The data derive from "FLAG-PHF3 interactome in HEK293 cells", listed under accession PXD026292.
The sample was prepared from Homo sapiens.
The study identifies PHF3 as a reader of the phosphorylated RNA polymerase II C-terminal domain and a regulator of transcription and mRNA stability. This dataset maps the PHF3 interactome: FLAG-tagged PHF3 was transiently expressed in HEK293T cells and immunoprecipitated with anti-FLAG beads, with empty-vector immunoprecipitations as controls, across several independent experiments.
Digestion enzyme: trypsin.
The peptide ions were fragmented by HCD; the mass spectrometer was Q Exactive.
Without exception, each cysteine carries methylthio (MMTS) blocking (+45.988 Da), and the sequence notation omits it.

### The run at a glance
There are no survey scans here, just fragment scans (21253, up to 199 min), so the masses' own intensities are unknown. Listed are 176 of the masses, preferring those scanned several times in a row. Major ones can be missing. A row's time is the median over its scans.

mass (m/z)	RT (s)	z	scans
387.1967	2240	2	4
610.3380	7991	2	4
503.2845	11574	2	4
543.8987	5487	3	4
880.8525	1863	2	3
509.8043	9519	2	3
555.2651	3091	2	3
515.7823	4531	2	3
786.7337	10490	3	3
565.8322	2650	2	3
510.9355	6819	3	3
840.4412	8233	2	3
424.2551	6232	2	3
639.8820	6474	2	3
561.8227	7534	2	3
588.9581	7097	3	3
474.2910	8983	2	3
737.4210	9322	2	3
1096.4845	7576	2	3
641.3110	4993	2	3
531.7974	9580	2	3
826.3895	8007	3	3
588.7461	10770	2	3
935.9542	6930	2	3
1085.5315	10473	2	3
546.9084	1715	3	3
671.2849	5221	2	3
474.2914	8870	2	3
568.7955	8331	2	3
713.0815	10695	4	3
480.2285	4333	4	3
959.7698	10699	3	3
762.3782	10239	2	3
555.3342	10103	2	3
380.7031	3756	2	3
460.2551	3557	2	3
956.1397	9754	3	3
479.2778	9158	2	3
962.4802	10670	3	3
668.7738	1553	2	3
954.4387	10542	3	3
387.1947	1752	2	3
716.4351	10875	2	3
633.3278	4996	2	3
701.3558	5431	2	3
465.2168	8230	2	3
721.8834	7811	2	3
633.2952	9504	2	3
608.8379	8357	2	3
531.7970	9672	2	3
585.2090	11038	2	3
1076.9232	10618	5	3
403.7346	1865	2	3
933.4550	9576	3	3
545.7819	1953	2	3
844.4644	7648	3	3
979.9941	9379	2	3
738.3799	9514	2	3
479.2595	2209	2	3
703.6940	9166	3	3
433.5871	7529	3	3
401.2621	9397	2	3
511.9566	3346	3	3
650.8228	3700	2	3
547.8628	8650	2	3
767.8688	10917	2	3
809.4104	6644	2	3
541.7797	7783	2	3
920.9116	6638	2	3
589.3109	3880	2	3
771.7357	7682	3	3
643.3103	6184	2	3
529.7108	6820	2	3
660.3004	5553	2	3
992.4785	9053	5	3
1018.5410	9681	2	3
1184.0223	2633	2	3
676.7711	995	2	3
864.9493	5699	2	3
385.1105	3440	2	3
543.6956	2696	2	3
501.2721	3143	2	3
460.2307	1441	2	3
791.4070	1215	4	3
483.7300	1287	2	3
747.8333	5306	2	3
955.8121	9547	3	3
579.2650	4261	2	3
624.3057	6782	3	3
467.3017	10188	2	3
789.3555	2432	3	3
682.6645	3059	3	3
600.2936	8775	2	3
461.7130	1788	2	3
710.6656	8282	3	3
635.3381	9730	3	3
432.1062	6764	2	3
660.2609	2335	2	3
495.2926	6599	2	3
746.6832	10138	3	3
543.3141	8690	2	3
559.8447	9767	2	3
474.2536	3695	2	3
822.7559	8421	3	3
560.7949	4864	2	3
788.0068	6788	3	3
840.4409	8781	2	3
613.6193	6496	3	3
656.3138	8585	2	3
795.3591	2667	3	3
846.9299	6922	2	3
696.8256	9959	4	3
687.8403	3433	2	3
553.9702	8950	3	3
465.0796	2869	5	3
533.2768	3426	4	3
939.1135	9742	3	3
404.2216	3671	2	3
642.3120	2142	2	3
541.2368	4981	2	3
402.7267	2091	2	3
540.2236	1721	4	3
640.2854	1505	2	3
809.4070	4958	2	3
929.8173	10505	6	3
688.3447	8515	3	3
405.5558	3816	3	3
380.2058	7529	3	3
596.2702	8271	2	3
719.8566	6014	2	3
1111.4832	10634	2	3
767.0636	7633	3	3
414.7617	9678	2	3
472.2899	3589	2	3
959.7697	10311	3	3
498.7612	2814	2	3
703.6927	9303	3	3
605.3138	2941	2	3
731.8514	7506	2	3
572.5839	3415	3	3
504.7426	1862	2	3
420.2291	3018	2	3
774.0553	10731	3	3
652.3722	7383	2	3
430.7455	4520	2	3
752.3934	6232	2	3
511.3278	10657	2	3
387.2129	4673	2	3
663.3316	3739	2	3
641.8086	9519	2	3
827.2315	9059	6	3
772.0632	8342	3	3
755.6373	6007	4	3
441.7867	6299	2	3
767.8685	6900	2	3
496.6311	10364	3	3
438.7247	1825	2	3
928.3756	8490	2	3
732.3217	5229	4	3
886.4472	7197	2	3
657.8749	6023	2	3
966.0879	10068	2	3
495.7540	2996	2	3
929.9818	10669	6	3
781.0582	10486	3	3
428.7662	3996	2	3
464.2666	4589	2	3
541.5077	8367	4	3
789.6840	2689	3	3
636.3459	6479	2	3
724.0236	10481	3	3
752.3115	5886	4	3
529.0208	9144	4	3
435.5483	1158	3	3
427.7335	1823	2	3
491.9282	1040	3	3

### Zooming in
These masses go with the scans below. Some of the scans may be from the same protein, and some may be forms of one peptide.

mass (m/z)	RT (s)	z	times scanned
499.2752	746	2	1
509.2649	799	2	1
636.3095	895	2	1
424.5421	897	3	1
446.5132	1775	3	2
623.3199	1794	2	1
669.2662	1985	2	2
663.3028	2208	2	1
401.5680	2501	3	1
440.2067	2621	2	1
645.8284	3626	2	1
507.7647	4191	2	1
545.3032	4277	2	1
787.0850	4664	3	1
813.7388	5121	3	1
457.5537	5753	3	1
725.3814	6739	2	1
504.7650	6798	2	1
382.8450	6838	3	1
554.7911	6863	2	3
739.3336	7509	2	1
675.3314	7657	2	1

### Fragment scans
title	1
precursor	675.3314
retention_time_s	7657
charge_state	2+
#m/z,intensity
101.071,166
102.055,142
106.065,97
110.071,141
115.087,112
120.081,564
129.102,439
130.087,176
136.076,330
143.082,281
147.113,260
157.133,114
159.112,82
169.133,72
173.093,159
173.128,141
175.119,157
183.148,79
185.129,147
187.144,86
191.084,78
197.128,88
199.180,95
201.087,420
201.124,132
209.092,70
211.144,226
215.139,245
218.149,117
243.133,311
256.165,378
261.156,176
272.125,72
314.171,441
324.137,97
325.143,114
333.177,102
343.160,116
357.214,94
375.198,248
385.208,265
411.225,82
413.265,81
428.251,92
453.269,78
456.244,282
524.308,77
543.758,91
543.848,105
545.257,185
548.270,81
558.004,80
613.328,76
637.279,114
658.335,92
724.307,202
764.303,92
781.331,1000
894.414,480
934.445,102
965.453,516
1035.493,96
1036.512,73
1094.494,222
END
Proposed sequence: AALEALGSCLNNK [99%]
Peak annotations: {"y1": 147.11, "y2": 261.16, "y3": 375.20, "y5": 637.28, "y6": 724.31, "y7": 781.33, "y8": 894.41, "y9": 965.45, "y10": 1094.49, "b2": 143.08, "b3": 256.17, "b4": 385.21, "b5": 456.24, "y1-H2O": 129.10, "y1-NH3": 130.09, "y7-NH3": 764.30, "a2": 115.09, "a4": 357.21, "a5": 428.25, "internal AL-CO": 157.13, "internal EA-CO": 173.09, "internal AL": 185.13, "internal EA": 201.09, "internal LE-CO": 215.14, "internal LE": 243.13, "internal ALE": 314.17, "Imm-E": 102.06}

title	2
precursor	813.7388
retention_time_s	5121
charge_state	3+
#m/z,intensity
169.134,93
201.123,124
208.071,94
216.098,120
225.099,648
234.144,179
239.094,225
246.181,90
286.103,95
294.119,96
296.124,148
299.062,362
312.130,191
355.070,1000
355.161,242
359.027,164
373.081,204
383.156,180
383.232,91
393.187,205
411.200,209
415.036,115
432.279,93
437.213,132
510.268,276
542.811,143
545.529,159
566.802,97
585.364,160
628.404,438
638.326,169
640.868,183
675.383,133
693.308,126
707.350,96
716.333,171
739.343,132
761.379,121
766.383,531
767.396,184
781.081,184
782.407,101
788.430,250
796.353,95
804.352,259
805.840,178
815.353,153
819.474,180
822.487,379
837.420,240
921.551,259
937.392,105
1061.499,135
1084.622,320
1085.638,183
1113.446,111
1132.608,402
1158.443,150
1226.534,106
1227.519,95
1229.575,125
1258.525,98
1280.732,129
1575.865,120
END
Proposed sequence: SHSVVQQPES(ph)PVYVGHPVSVVK [99%]
Peak annotations: {"y2": 246.18, "y4": 432.28, "y6": 628.40, "y7^2": 383.23, "y8": 822.49, "y9": 921.55, "y10": 1084.62, "y10^2": 542.81, "y12": 1280.73, "y12^2": 640.87, "y15^2": 837.42, "b2": 225.10, "b3": 312.13, "b4": 411.20, "b5": 510.27, "b6": 638.33, "b7": 766.38, "y13-H3PO4^2": 675.38, "y15-H3PO4": 1575.87, "y15-H3PO4^2": 788.43, "b3-H2O": 294.12, "b4-H2O": 393.19, "b10-H3PO4": 1061.50, "p-H3PO4^3": 781.08, "internal QPE": 355.16}

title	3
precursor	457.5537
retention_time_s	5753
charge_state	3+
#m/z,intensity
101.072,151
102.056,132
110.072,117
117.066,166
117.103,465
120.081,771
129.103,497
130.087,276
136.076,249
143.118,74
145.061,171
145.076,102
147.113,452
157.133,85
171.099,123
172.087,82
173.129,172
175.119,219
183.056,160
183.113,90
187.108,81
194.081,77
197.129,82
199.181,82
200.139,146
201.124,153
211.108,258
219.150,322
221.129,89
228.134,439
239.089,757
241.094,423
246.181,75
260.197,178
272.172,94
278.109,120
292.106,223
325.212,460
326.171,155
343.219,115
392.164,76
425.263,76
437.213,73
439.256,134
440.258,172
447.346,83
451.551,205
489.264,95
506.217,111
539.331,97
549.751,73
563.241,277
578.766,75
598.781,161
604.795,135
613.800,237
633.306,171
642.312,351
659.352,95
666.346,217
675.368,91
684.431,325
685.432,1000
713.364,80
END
Proposed sequence: SGSALELSVENVK with a calcium ion in place of two protons (+37.947 Da); the site is not settled [90%]
Peak annotations: {"y1": 147.11, "y2": 246.18, "y4": 489.26, "y6": 675.37, "y11^2": 613.80, "y12^2": 642.31, "b2": 145.06, "y1-H2O": 129.10, "y1-NH3": 130.09, "y11-H2O^2": 604.80, "y12-H2O^2": 633.31, "a2": 117.07, "p-H2O^3": 451.55, "Imm-E": 102.06}

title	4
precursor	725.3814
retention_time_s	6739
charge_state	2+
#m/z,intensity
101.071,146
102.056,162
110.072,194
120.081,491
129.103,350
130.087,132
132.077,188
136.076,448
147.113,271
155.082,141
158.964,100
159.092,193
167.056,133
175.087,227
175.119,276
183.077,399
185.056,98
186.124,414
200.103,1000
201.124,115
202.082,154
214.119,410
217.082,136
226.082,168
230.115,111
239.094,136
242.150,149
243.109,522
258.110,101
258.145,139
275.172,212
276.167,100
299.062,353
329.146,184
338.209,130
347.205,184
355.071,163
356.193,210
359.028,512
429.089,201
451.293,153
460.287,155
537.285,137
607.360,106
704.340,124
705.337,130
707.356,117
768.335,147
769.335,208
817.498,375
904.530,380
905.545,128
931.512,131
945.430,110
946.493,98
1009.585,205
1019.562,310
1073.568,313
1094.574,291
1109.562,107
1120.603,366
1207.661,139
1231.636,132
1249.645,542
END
Proposed sequence: AQETDSPLFLATR at M+1 [90%]
Peak annotations: {"y1": 175.12, "y2": 276.17, "y3": 347.21, "y4": 460.29, "y5": 607.36, "y7": 817.50, "y8": 904.53, "y9": 1019.56, "y10": 1120.60, "y11": 1249.65, "b2": 200.10, "b3": 329.15, "y11-H2O": 1231.64, "b2-NH3": 183.08, "Imm-Q": 101.07, "Imm-E": 102.06, "Imm-F": 120.08}

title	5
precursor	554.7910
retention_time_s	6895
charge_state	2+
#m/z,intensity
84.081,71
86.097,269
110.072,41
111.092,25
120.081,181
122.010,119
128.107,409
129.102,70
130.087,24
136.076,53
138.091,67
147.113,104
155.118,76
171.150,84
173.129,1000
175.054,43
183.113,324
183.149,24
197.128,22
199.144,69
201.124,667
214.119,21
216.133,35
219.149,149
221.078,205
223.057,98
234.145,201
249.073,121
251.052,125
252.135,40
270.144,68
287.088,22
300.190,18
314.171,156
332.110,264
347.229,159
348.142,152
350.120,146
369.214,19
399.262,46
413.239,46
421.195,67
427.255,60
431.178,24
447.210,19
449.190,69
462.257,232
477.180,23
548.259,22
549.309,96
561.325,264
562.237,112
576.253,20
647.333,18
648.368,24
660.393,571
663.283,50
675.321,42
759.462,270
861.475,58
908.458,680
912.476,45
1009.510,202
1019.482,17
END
Proposed sequence: VTCVVVDISK [99%]
Peak annotations: {"y1": 147.11, "y2": 234.15, "y3": 347.23, "y4": 462.26, "y5": 561.33, "y6": 660.39, "y7": 759.46, "y8": 908.46, "y9": 1009.51, "b2": 201.12, "b3": 350.12, "b4": 449.19, "b5": 548.26, "b6": 647.33, "y1-H2O": 129.10, "y1-NH3": 130.09, "y2-H2O": 216.13, "b2-H2O": 183.11, "b3-H2O": 332.11, "b4-H2O": 431.18, "a2": 173.13, "a4": 421.20, "internal VV-CO": 171.15, "internal VV": 199.14, "internal CV-CO": 221.08, "internal TC-CO": 223.06, "internal CV": 249.07, "internal TC": 251.05, "internal VVD": 314.17, "internal CVV": 348.14, "internal VVVD": 413.24, "internal VVDI": 427.26, "internal CVVV": 447.21, "Imm-K-NH3": 84.08, "Imm-L/I": 86.10}

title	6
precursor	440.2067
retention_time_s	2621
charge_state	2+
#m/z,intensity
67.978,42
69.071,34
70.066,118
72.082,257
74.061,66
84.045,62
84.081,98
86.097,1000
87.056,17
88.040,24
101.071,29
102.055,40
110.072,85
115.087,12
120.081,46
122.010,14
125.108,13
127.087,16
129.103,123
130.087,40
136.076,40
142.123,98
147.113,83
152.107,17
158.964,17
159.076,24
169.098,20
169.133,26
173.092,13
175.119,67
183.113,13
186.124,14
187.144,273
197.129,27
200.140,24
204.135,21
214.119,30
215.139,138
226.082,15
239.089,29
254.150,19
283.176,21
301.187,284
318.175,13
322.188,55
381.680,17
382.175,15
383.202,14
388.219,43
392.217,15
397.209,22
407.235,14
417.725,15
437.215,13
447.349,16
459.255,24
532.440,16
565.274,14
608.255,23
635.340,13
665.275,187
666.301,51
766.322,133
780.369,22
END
Proposed sequence: ITGCASPGK [99%]
Peak annotations: {"y1": 147.11, "y2": 204.14, "y3": 301.19, "y4": 388.22, "y5": 459.26, "y6": 608.26, "y7": 665.28, "y8": 766.32, "b2": 215.14, "y1-H2O": 129.10, "y1-NH3": 130.09, "y2-H2O": 186.12, "y3-H2O": 283.18, "b2-H2O": 197.13, "b3-H2O": 254.15, "a2": 187.14, "internal TG": 159.08, "Imm-P": 70.07, "Imm-T": 74.06, "Imm-K-NH3": 84.08, "Imm-L/I": 86.10}

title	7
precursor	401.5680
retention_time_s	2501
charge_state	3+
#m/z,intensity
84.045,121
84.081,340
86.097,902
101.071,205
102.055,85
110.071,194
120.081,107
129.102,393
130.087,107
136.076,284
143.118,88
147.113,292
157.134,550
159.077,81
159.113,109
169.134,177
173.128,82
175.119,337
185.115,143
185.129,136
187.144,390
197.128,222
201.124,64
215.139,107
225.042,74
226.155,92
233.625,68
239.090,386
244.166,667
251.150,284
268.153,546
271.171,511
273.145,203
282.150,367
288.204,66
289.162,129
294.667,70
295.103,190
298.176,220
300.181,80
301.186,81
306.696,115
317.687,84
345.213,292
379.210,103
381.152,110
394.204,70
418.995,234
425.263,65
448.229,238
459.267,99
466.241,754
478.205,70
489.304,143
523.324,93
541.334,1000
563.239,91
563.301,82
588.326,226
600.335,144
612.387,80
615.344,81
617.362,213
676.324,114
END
Proposed sequence: LHQSPVPVTPK [99%]
Peak annotations: {"y1": 147.11, "y2": 244.17, "y3": 345.21, "y5": 541.33, "y5^2": 271.17, "b2": 251.15, "b3": 379.21, "b4": 466.24, "b4^2": 233.63, "b5^2": 282.15, "y1-H2O": 129.10, "y1-NH3": 130.09, "y2-H2O": 226.16, "y5-H2O": 523.32, "b4-H2O": 448.23, "b5-H2O^2": 273.15, "internal PV-CO": 169.13, "internal VT-CO": 173.13, "internal PV": 197.13, "internal VT": 201.12, "internal PVT": 298.18, "Imm-Q-NH3": 84.05, "Imm-K-NH3": 84.08, "Imm-L/I": 86.10, "Imm-Q": 101.07, "Imm-H": 110.07}

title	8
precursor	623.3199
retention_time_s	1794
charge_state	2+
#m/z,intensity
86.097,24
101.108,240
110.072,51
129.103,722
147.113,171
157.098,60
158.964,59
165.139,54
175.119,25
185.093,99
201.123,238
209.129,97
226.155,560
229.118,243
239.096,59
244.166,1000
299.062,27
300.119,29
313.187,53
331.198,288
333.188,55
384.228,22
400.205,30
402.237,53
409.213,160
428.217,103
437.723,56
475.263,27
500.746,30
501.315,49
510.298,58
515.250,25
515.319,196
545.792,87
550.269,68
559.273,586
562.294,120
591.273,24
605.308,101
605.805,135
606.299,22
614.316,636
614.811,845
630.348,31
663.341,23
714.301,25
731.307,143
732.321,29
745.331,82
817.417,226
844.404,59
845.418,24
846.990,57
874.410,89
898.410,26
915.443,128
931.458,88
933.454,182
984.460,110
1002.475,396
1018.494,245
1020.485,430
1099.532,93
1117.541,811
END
Proposed sequence: KPSDSTDLASPK [99%]
Peak annotations: {"y1": 147.11, "y2": 244.17, "y3": 331.20, "y4": 402.24, "y5": 515.32, "y6": 630.35, "y9": 933.45, "y10": 1020.49, "y11": 1117.54, "y11^2": 559.27, "b2": 226.16, "b3": 313.19, "b4": 428.22, "b5": 515.25, "b8": 844.40, "b9": 915.44, "b10": 1002.48, "b11": 1099.53, "b11^2": 550.27, "y1-H2O": 129.10, "y4-H2O": 384.23, "b2-NH3": 209.13, "b7-NH3": 714.30, "b9-NH3": 898.41, "b10-H2O": 984.46, "a1": 101.11, "p-H2O^2": 614.32, "p-NH3^2": 614.81, "internal PS-CO": 157.10, "internal PS": 185.09, "internal PSD": 300.12, "Imm-L/I": 86.10}
Probably mixed in: VESGGPGTSAASAR/2 at m/z 623.80, with y1 175.12, b2 229.12, y3 333.19, y5 475.26, y6 562.29, y7 663.34, y9 817.42, y11 931.46, y12 1018.49

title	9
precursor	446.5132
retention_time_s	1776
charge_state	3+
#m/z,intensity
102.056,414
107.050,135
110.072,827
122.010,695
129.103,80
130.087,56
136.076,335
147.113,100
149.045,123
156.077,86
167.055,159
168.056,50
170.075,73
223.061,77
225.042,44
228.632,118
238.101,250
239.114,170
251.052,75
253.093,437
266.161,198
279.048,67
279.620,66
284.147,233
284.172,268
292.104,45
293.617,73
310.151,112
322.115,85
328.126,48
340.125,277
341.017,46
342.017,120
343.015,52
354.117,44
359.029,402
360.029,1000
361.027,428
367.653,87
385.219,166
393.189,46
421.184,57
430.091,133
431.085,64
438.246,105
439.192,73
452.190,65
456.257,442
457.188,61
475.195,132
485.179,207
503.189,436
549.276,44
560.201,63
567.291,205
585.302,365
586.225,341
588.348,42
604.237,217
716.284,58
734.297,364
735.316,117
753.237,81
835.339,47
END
Proposed sequence: HN(deam)SYTCEATHK [98%]
Peak annotations: {"y1": 147.11, "y2": 284.17, "y3": 385.22, "y4": 456.26, "y4^2": 228.63, "y5": 585.30, "y6": 734.30, "y6^2": 367.65, "y7": 835.34, "b2": 253.09, "b3": 340.13, "b4": 503.19, "b5": 604.24, "b6": 753.24, "y1-H2O": 129.10, "y1-NH3": 130.09, "y2-H2O": 266.16, "y4-H2O": 438.25, "y5-H2O": 567.29, "y5-H2O^2": 284.15, "y6-H2O": 716.28, "b3-H2O": 322.12, "b4-H2O": 485.18, "b5-H2O": 586.23, "b5-H2O^2": 293.62, "a4": 475.20, "internal TH": 239.11, "internal TC": 251.05, "internal CE": 279.05, "internal ATH": 310.15, "internal EATH": 439.19, "Imm-E": 102.06, "Imm-H": 110.07, "Imm-Y": 136.08}

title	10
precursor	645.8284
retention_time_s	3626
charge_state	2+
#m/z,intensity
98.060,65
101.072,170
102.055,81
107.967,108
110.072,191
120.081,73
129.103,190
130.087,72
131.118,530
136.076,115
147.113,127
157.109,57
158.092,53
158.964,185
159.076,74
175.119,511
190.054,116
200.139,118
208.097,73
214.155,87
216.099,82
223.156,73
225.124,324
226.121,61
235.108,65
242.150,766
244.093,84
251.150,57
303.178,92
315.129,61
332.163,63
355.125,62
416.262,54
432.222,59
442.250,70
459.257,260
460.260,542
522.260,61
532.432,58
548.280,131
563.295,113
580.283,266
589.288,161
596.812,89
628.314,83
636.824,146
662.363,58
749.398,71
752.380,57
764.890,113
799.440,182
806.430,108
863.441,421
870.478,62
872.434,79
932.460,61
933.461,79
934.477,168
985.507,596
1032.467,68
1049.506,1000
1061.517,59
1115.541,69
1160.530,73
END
Proposed sequence: IQN(deam)AGGSVM(ox)IQR [99%]
Peak annotations: {"y1": 175.12, "y2": 303.18, "y3": 416.26, "y4": 563.30, "y5": 662.36, "y6": 749.40, "y8": 863.44, "y8^2": 432.22, "y9": 934.48, "y10": 1049.51, "y11^2": 589.29, "b2": 242.15, "y1-H2O": 157.11, "y1-NH3": 158.09, "y8-CH4SO": 799.44, "y9-CH4SO": 870.48, "y10-CH4SO": 985.51, "y11-NH3": 1160.53, "y11-H2O^2": 580.28, "b2-NH3": 225.12, "a2": 214.16, "p-H2O^2": 636.82, "internal QN(deam)-CO": 216.10, "internal QN(deam)": 244.09, "internal QN(deam)A": 315.13, "Imm-Q": 101.07}

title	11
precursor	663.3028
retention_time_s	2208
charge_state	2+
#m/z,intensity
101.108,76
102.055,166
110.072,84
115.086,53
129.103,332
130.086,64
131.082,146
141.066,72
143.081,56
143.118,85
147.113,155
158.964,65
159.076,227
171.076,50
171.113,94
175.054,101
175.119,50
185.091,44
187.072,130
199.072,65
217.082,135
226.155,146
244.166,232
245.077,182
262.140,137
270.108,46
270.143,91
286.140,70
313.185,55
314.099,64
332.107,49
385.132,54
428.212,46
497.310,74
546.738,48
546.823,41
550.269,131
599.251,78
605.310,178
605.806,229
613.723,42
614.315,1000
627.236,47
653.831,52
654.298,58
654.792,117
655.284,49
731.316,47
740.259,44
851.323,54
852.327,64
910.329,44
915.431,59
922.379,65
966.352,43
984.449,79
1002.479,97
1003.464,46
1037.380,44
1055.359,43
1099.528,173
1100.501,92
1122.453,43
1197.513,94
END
Relative to scan 8, this peptide measures about 79.97 Da heavier. Recurring here: scan 8's b2, b3, b4, b9, y1 and y2. Shifted by that mass, divided by the ion's charge: scan 8's y11 to 1197.51, y11^2 to 599.25.
Proposed sequence: KPSDSTDLAS(ph)PK [90%]
Peak annotations: {"y1": 147.11, "y2": 244.17, "y11": 1197.51, "y11^2": 599.25, "b2": 226.16, "b3": 313.19, "b4": 428.21, "b7": 731.32, "b9": 915.43, "y1-H2O": 129.10, "y1-NH3": 130.09, "y5-H3PO4": 497.31, "y10-H3PO4": 1002.48, "y11-H3PO4": 1099.53, "y11-H3PO4^2": 550.27, "b10-H3PO4": 984.45, "a1": 101.11, "p-H3PO4^2": 614.32, "p-H2O^2": 654.30, "p-NH3^2": 654.79, "internal PS": 185.09, "internal TD-H2O": 199.07, "internal TD": 217.08}

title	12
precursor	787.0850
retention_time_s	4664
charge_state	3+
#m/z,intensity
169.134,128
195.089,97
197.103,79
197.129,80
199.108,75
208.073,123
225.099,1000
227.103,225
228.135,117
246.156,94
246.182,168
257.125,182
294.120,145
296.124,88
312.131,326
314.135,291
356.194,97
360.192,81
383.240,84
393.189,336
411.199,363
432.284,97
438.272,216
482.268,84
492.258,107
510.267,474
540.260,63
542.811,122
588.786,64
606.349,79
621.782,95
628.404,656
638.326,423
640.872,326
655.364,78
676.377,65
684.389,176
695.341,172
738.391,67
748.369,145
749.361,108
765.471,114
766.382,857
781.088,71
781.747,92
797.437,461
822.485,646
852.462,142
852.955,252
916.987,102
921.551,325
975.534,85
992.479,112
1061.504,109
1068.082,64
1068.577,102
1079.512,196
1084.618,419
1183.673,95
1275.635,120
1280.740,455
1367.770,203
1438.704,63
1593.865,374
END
Compared with scan 2, the neutral mass is about 79.96 Da lighter. Recurring here: that scan's y4, y6, y8, y9, y10, y10^2, y12 and y12^2. Moved by the same mass, divided by the ion's charge: that scan's y15^2 to 797.44.
Proposed sequence: SHSVVQQPESPVYVGHPVSVVK [99%]
Peak annotations: {"y2": 246.18, "y4": 432.28, "y6": 628.40, "y8": 822.49, "y9": 921.55, "y10": 1084.62, "y10^2": 542.81, "y12": 1280.74, "y12^2": 640.87, "y13": 1367.77, "y13^2": 684.39, "y15": 1593.87, "y15^2": 797.44, "y20^2": 1068.08, "b2": 225.10, "b3": 312.13, "b4": 411.20, "b5": 510.27, "b6": 638.33, "b7": 766.38, "b9": 992.48, "b10": 1079.51, "b10^2": 540.26, "b11^2": 588.79, "b12": 1275.64, "b13": 1438.70, "y16-H2O^2": 852.46, "y16-NH3^2": 852.96, "y17-NH3^2": 916.99, "b3-H2O": 294.12, "b4-H2O": 393.19, "b5-H2O": 492.26, "b7-H2O": 748.37, "b7-NH3": 749.36, "b10-H2O": 1061.50, "a2": 197.10, "a7": 738.39, "p-H2O^3": 781.09, "internal PV-CO": 169.13, "internal GH": 195.09, "internal PV": 197.13, "internal PE-CO": 199.11, "internal PE": 227.10, "internal VQ": 228.14, "internal QQ": 257.13, "internal PES-H2O": 296.12, "internal PES": 314.14, "internal VQQ": 356.19, "internal PVY": 360.19, "y20^2 iso1": 1068.58}

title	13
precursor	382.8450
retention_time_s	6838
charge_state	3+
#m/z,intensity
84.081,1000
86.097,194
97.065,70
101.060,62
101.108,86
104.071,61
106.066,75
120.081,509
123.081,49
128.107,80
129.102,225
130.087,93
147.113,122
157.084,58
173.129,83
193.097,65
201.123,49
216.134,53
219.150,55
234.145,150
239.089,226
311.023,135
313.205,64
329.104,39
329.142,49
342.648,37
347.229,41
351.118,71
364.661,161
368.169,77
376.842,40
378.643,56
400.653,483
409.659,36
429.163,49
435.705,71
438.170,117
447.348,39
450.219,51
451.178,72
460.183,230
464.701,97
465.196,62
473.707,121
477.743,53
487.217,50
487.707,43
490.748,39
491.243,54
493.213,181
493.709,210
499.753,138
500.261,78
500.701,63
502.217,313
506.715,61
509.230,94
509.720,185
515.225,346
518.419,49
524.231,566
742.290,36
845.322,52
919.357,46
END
Against scan 5, this peptide measures about 37.95 Da heavier. Shared peaks include scan 5's b2, y1, y2 and y3.
Proposed sequence: VTCVVVDISK with a calcium ion in place of two protons (+37.947 Da); the site is not settled [90%]
Peak annotations: {"y1": 147.11, "y2": 234.15, "y3": 347.23, "y8^2": 473.71, "y9^2": 524.23, "b2": 201.12, "y1-H2O": 129.10, "y1-NH3": 130.09, "y2-H2O": 216.13, "y8-H2O^2": 464.70, "y8-NH3^2": 465.20, "y9-H2O^2": 515.23, "a2": 173.13, "p-H2O^3": 376.84, "Imm-K-NH3": 84.08, "Imm-L/I": 86.10, "Imm-K": 101.11}

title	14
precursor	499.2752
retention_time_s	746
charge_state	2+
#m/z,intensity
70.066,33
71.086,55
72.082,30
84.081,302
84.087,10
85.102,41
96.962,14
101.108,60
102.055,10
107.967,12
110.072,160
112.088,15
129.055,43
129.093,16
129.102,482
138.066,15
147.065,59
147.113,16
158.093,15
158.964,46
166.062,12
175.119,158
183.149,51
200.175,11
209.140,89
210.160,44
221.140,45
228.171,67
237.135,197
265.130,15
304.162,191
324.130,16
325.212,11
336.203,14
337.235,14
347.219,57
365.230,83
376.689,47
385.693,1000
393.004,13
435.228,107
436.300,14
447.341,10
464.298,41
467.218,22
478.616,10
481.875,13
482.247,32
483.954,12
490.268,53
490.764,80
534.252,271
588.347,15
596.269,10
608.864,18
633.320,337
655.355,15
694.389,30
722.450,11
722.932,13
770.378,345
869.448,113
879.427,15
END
Proposed sequence: KVHVTEER [99%]
Peak annotations: {"y1": 175.12, "y2": 304.16, "y4": 534.25, "y5": 633.32, "y6": 770.38, "y6^2": 385.69, "y7": 869.45, "y7^2": 435.23, "b2": 228.17, "b3": 365.23, "b4": 464.30, "b6": 694.39, "y1-NH3": 158.09, "y6-H2O^2": 376.69, "b2-H2O": 210.16, "b3-H2O": 347.22, "a1": 101.11, "a2": 200.18, "a3": 337.24, "a4": 436.30, "p-H2O^2": 490.27, "p-NH3^2": 490.76, "internal VH-CO": 209.14, "internal VH": 237.14, "internal VHV": 336.20, "Imm-V": 72.08, "Imm-K-NH3": 84.08, "Imm-E": 102.06, "Imm-H": 110.07, "Imm-R-NH3": 112.09}

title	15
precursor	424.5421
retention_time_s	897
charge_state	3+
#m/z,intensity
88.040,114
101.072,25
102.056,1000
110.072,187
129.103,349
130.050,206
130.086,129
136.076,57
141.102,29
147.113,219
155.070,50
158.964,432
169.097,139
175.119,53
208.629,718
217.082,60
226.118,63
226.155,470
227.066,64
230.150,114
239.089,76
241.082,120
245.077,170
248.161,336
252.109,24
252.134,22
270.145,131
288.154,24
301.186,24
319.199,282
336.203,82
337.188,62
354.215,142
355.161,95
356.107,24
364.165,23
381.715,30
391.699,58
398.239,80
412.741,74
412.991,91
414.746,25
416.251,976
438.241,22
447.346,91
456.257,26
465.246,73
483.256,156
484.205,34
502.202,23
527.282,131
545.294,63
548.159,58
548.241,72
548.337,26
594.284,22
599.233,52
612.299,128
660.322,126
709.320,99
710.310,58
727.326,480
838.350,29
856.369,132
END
Proposed sequence: KPQEEDEPATK [99%]
Peak annotations: {"y1": 147.11, "y2": 248.16, "y3": 319.20, "y4": 416.25, "y4^2": 208.63, "y5": 545.29, "y6": 660.32, "b2": 226.16, "b3": 354.22, "b4": 483.26, "b5": 612.30, "b6": 727.33, "b6^2": 364.17, "b7": 856.37, "y1-H2O": 129.10, "y1-NH3": 130.09, "y2-H2O": 230.15, "y3-H2O": 301.19, "y4-H2O": 398.24, "y5-H2O": 527.28, "b3-H2O": 336.20, "b3-NH3": 337.19, "b3-NH3^2": 169.10, "b4-H2O": 465.25, "b5-H2O": 594.28, "b6-H2O": 709.32, "b6-H2O^2": 355.16, "internal ED-CO": 217.08, "internal PQ": 226.12, "internal ED-H2O": 227.07, "internal ED": 245.08, "internal PAT-H2O": 252.13, "internal PAT": 270.15, "internal PQEE": 484.21, "internal PQEED": 599.23, "Imm-D": 88.04, "Imm-Q": 101.07, "Imm-E": 102.06}

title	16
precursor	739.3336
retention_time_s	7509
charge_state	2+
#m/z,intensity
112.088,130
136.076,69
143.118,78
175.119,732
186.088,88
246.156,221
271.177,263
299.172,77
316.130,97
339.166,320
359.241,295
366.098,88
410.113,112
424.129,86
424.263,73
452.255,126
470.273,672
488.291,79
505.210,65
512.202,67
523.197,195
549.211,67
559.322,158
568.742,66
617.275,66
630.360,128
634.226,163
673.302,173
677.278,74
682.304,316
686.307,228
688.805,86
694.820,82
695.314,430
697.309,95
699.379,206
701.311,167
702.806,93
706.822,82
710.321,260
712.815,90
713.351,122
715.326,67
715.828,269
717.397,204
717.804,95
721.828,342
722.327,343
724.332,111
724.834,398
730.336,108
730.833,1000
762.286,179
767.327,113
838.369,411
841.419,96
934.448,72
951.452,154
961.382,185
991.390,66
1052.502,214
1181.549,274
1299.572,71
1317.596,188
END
Proposed sequence: unknown

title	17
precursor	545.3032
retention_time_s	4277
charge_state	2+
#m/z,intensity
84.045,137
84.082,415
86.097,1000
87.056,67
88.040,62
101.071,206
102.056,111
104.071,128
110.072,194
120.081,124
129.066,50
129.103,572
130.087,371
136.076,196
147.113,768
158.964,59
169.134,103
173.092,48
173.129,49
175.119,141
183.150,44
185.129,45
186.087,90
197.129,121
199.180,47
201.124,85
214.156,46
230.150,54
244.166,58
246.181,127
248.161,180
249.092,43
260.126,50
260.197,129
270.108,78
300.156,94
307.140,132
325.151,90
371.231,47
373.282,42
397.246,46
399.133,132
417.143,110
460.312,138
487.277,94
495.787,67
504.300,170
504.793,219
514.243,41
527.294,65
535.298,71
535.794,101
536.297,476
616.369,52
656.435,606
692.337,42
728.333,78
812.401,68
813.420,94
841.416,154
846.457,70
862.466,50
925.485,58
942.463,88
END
Proposed sequence: QGTM(ox)PVSLLK [99%]
Peak annotations: {"y1": 147.11, "y2": 260.20, "y3": 373.28, "y4": 460.31, "y6": 656.44, "b2": 186.09, "y1-H2O": 129.10, "y1-NH3": 130.09, "b3-NH3": 270.11, "b4-NH3": 417.14, "b8-H2O": 812.40, "b9-H2O": 925.49, "a1": 101.07, "p-H2O^2": 536.30, "internal PV-CO": 169.13, "internal SL-CO": 173.13, "internal PV": 197.13, "internal SL": 201.12, "internal TM(ox)": 249.09, "internal PVSL": 397.25, "Imm-Q-NH3": 84.05, "Imm-K-NH3": 84.08, "Imm-L/I": 86.10}

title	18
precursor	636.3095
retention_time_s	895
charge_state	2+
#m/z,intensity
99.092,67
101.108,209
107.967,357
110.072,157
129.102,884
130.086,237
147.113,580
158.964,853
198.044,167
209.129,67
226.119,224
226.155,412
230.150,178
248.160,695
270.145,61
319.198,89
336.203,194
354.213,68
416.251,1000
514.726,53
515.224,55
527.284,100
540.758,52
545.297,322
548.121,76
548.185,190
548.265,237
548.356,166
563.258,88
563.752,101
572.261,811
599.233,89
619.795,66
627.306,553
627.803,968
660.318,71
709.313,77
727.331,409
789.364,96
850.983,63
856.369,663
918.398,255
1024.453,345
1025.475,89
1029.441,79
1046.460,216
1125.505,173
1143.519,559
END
The same neutral mass as scan 15, in a different charge state and at about the same time. Recurring here: that scan's b6, b7, y1, y2, y3, y4, y5 and y6.
Proposed sequence: KPQEEDEPATK [99%]
Peak annotations: {"y1": 147.11, "y2": 248.16, "y3": 319.20, "y4": 416.25, "y5": 545.30, "y6": 660.32, "y7": 789.36, "y8": 918.40, "y9": 1046.46, "y10": 1143.52, "y10^2": 572.26, "b2": 226.16, "b3": 354.21, "b6": 727.33, "b7": 856.37, "b9": 1024.45, "b10": 1125.51, "b10^2": 563.26, "y1-H2O": 129.10, "y1-NH3": 130.09, "y2-H2O": 230.15, "y5-H2O": 527.28, "y9-NH3": 1029.44, "y9-H2O^2": 514.73, "y9-NH3^2": 515.22, "y10-NH3^2": 563.75, "b2-NH3": 209.13, "b3-H2O": 336.20, "b6-H2O": 709.31, "a1": 101.11, "p-H2O^2": 627.31, "p-NH3^2": 627.80, "internal PQ": 226.12, "internal PAT": 270.15, "internal PQEED": 599.23}

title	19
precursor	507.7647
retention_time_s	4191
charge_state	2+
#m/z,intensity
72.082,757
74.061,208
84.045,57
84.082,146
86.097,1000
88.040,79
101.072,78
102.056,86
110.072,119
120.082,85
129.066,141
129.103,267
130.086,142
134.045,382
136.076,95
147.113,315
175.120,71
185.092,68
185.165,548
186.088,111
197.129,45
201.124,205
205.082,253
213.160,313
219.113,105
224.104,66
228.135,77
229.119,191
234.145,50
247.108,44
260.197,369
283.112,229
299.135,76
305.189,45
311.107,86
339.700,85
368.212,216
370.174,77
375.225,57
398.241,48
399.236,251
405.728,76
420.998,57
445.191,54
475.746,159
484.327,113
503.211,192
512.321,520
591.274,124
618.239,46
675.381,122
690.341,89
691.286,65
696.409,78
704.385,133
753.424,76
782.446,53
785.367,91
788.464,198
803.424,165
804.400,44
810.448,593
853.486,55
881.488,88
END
Proposed sequence: RLEIPSGGAD [99%]
Peak annotations: {"y1": 134.05, "y2": 205.08, "y6": 503.21, "b3": 399.24, "b4": 512.32, "b5^2": 305.19, "b6": 696.41, "b7": 753.42, "b8": 810.45, "b8^2": 405.73, "b9": 881.49, "b6-H2O^2": 339.70, "b7-H2O^2": 368.21, "a4": 484.33, "a9": 853.49, "internal GGA": 186.09, "internal PSGG": 299.14, "internal PSGGA": 370.17, "Imm-E-H2O": 84.05, "Imm-L/I": 86.10, "Imm-D": 88.04, "Imm-E": 102.06}

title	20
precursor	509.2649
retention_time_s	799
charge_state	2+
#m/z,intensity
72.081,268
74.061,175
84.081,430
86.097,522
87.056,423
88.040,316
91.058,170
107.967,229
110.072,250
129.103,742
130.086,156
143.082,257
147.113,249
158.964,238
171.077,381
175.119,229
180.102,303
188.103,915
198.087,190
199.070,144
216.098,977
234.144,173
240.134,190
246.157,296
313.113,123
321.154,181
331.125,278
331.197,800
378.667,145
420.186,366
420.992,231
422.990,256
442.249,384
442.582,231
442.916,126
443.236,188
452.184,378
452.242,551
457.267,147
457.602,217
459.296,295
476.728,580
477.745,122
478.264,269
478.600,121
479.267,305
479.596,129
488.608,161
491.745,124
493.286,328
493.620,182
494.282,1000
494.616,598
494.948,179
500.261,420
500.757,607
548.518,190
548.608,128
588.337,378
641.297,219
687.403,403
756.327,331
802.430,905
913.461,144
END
Proposed sequence: NTDVEKPSK [99%]
Peak annotations: {"y1": 147.11, "y2": 234.14, "y3": 331.20, "y4": 459.30, "y5": 588.34, "y6": 687.40, "y7": 802.43, "y8^2": 452.24, "b2": 216.10, "b3": 331.13, "y1-H2O": 129.10, "y1-NH3": 130.09, "y8-H2O^2": 443.24, "b2-H2O": 198.09, "b2-NH3": 199.07, "b3-H2O": 313.11, "a1": 87.06, "a2": 188.10, "p-H2O^2": 500.26, "p-NH3^2": 500.76, "Imm-V": 72.08, "Imm-T": 74.06, "Imm-K-NH3": 84.08, "Imm-D": 88.04}

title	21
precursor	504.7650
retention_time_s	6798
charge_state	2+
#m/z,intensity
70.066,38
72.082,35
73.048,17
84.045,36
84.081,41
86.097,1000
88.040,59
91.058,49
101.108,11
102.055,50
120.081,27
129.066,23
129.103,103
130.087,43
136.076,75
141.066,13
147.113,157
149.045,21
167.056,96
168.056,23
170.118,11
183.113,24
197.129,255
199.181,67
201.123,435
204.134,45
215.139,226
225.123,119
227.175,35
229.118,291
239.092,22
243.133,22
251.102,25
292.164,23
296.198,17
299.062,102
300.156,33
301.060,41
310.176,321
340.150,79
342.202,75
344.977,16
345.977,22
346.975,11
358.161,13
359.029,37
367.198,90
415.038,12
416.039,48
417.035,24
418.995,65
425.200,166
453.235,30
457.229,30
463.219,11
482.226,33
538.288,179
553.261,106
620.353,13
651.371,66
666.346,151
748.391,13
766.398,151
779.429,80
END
Proposed sequence: ELDLIDYK [99%]
Peak annotations: {"y1": 147.11, "y2": 310.18, "y3": 425.20, "y4": 538.29, "y5": 651.37, "y6": 766.40, "b2": 243.13, "b3": 358.16, "y1-H2O": 129.10, "y1-NH3": 130.09, "y2-H2O": 292.16, "y6-H2O": 748.39, "b2-H2O": 225.12, "b3-H2O": 340.15, "b4-H2O": 453.24, "a1": 102.06, "a2": 215.14, "internal LI-CO": 199.18, "internal LI": 227.18, "internal DLID": 457.23, "Imm-E-H2O": 84.05, "Imm-K-NH3": 84.08, "Imm-L/I": 86.10, "Imm-D": 88.04, "Imm-K": 101.11, "Imm-Y": 136.08}
Probably mixed in: DLILADYGK/2 at m/z 504.27, with y2 204.13, b2 229.12, b3 342.20, y3 367.20, y4 482.23, y5 553.26, y6 666.35, y7 779.43

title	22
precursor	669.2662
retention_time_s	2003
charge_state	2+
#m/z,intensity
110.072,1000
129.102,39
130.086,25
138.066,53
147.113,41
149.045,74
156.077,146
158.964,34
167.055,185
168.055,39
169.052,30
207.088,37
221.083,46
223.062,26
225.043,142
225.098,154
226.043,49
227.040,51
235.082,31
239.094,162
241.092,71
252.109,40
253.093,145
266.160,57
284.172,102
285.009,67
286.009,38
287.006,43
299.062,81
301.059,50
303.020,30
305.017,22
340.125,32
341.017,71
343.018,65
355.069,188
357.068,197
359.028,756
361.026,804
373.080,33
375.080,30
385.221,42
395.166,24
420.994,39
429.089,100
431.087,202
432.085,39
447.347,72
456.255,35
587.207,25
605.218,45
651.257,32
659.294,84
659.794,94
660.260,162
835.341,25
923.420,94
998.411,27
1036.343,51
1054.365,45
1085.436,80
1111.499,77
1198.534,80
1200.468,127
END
Same neutral mass as scan 9, in a different charge state, but 4 min later. The peaks in common include that scan's b2, b3, y1, y2, y3, y4 and y7.
Proposed sequence: HN(deam)SYTCEATHK [99%]
Peak annotations: {"y1": 147.11, "y2": 284.17, "y3": 385.22, "y4": 456.26, "y7": 835.34, "y8": 998.41, "y9": 1085.44, "y10": 1200.47, "b2": 253.09, "b3": 340.13, "b9": 1054.37, "y1-H2O": 129.10, "y1-NH3": 130.09, "y2-H2O": 266.16, "b2-H2O": 235.08, "b5-NH3": 587.21, "b9-H2O": 1036.34, "a2": 225.10, "p-H2O^2": 660.26, "Imm-H": 110.07}

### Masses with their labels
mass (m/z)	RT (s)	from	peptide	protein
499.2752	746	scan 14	KVHVTEER	E2F7 (or a close relative)
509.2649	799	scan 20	NTDVEKPSK	E2F7
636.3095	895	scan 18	KPQEEDEPATK	E2F7
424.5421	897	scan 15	KPQEEDEPATK	E2F7
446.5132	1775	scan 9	HN(deam)SYTCEATHK	-
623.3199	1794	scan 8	KPSDSTDLASPK	E2F7
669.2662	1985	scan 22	HN(deam)SYTCEATHK	-
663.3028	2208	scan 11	KPSDSTDLAS(ph)PK	E2F7
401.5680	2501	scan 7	LHQSPVPVTPK	E2F7
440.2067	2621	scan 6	ITGCASPGK	CCT4
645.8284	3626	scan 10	IQN(deam)AGGSVM(ox)IQR	PPM1B (or a close relative)
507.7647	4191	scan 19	RLEIPSGGAD	E2F7
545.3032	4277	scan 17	QGTM(ox)PVSLLK	NUP43
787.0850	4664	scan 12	SHSVVQQPESPVYVGHPVSVVK	E2F7
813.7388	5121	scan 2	SHSVVQQPES(ph)PVYVGHPVSVVK	E2F7
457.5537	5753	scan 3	SGSALELSVENVK with a calcium ion in place of two protons (+37.947 Da); the site is not settled	PPM1B
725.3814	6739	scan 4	AQETDSPLFLATR at M+1	-
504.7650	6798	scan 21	ELDLIDYK	E2F7
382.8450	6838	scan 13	VTCVVVDISK and a calcium ion in place of two protons (+37.947 Da), position not fixed by the fragments	-
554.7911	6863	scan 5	VTCVVVDISK	-
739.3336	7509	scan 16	no label	-
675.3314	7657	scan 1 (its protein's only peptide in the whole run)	AALEALGSCLNNK	SHMT2 (rests on one peptide)

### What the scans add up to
- Scans 2, 7, 8, 11, 12, 14, 15, 18, 19, 20 and 21: 8 peptides of Transcription factor E2F7 (E2F7, Q96AV8). These scans cover residues 242-249, 350-357, 601-611, 629-640, 685-693, 831-863 and 902-911 of its 911 residues. 1 of the peptides could also come from a close relative.
- Scans 3 and 10: 2 peptides of Protein phosphatase 1B (PPM1B, O75688). These scans cover residues 91-103 and 180-191 of its 479 residues. 1 of the peptides could also come from a close relative.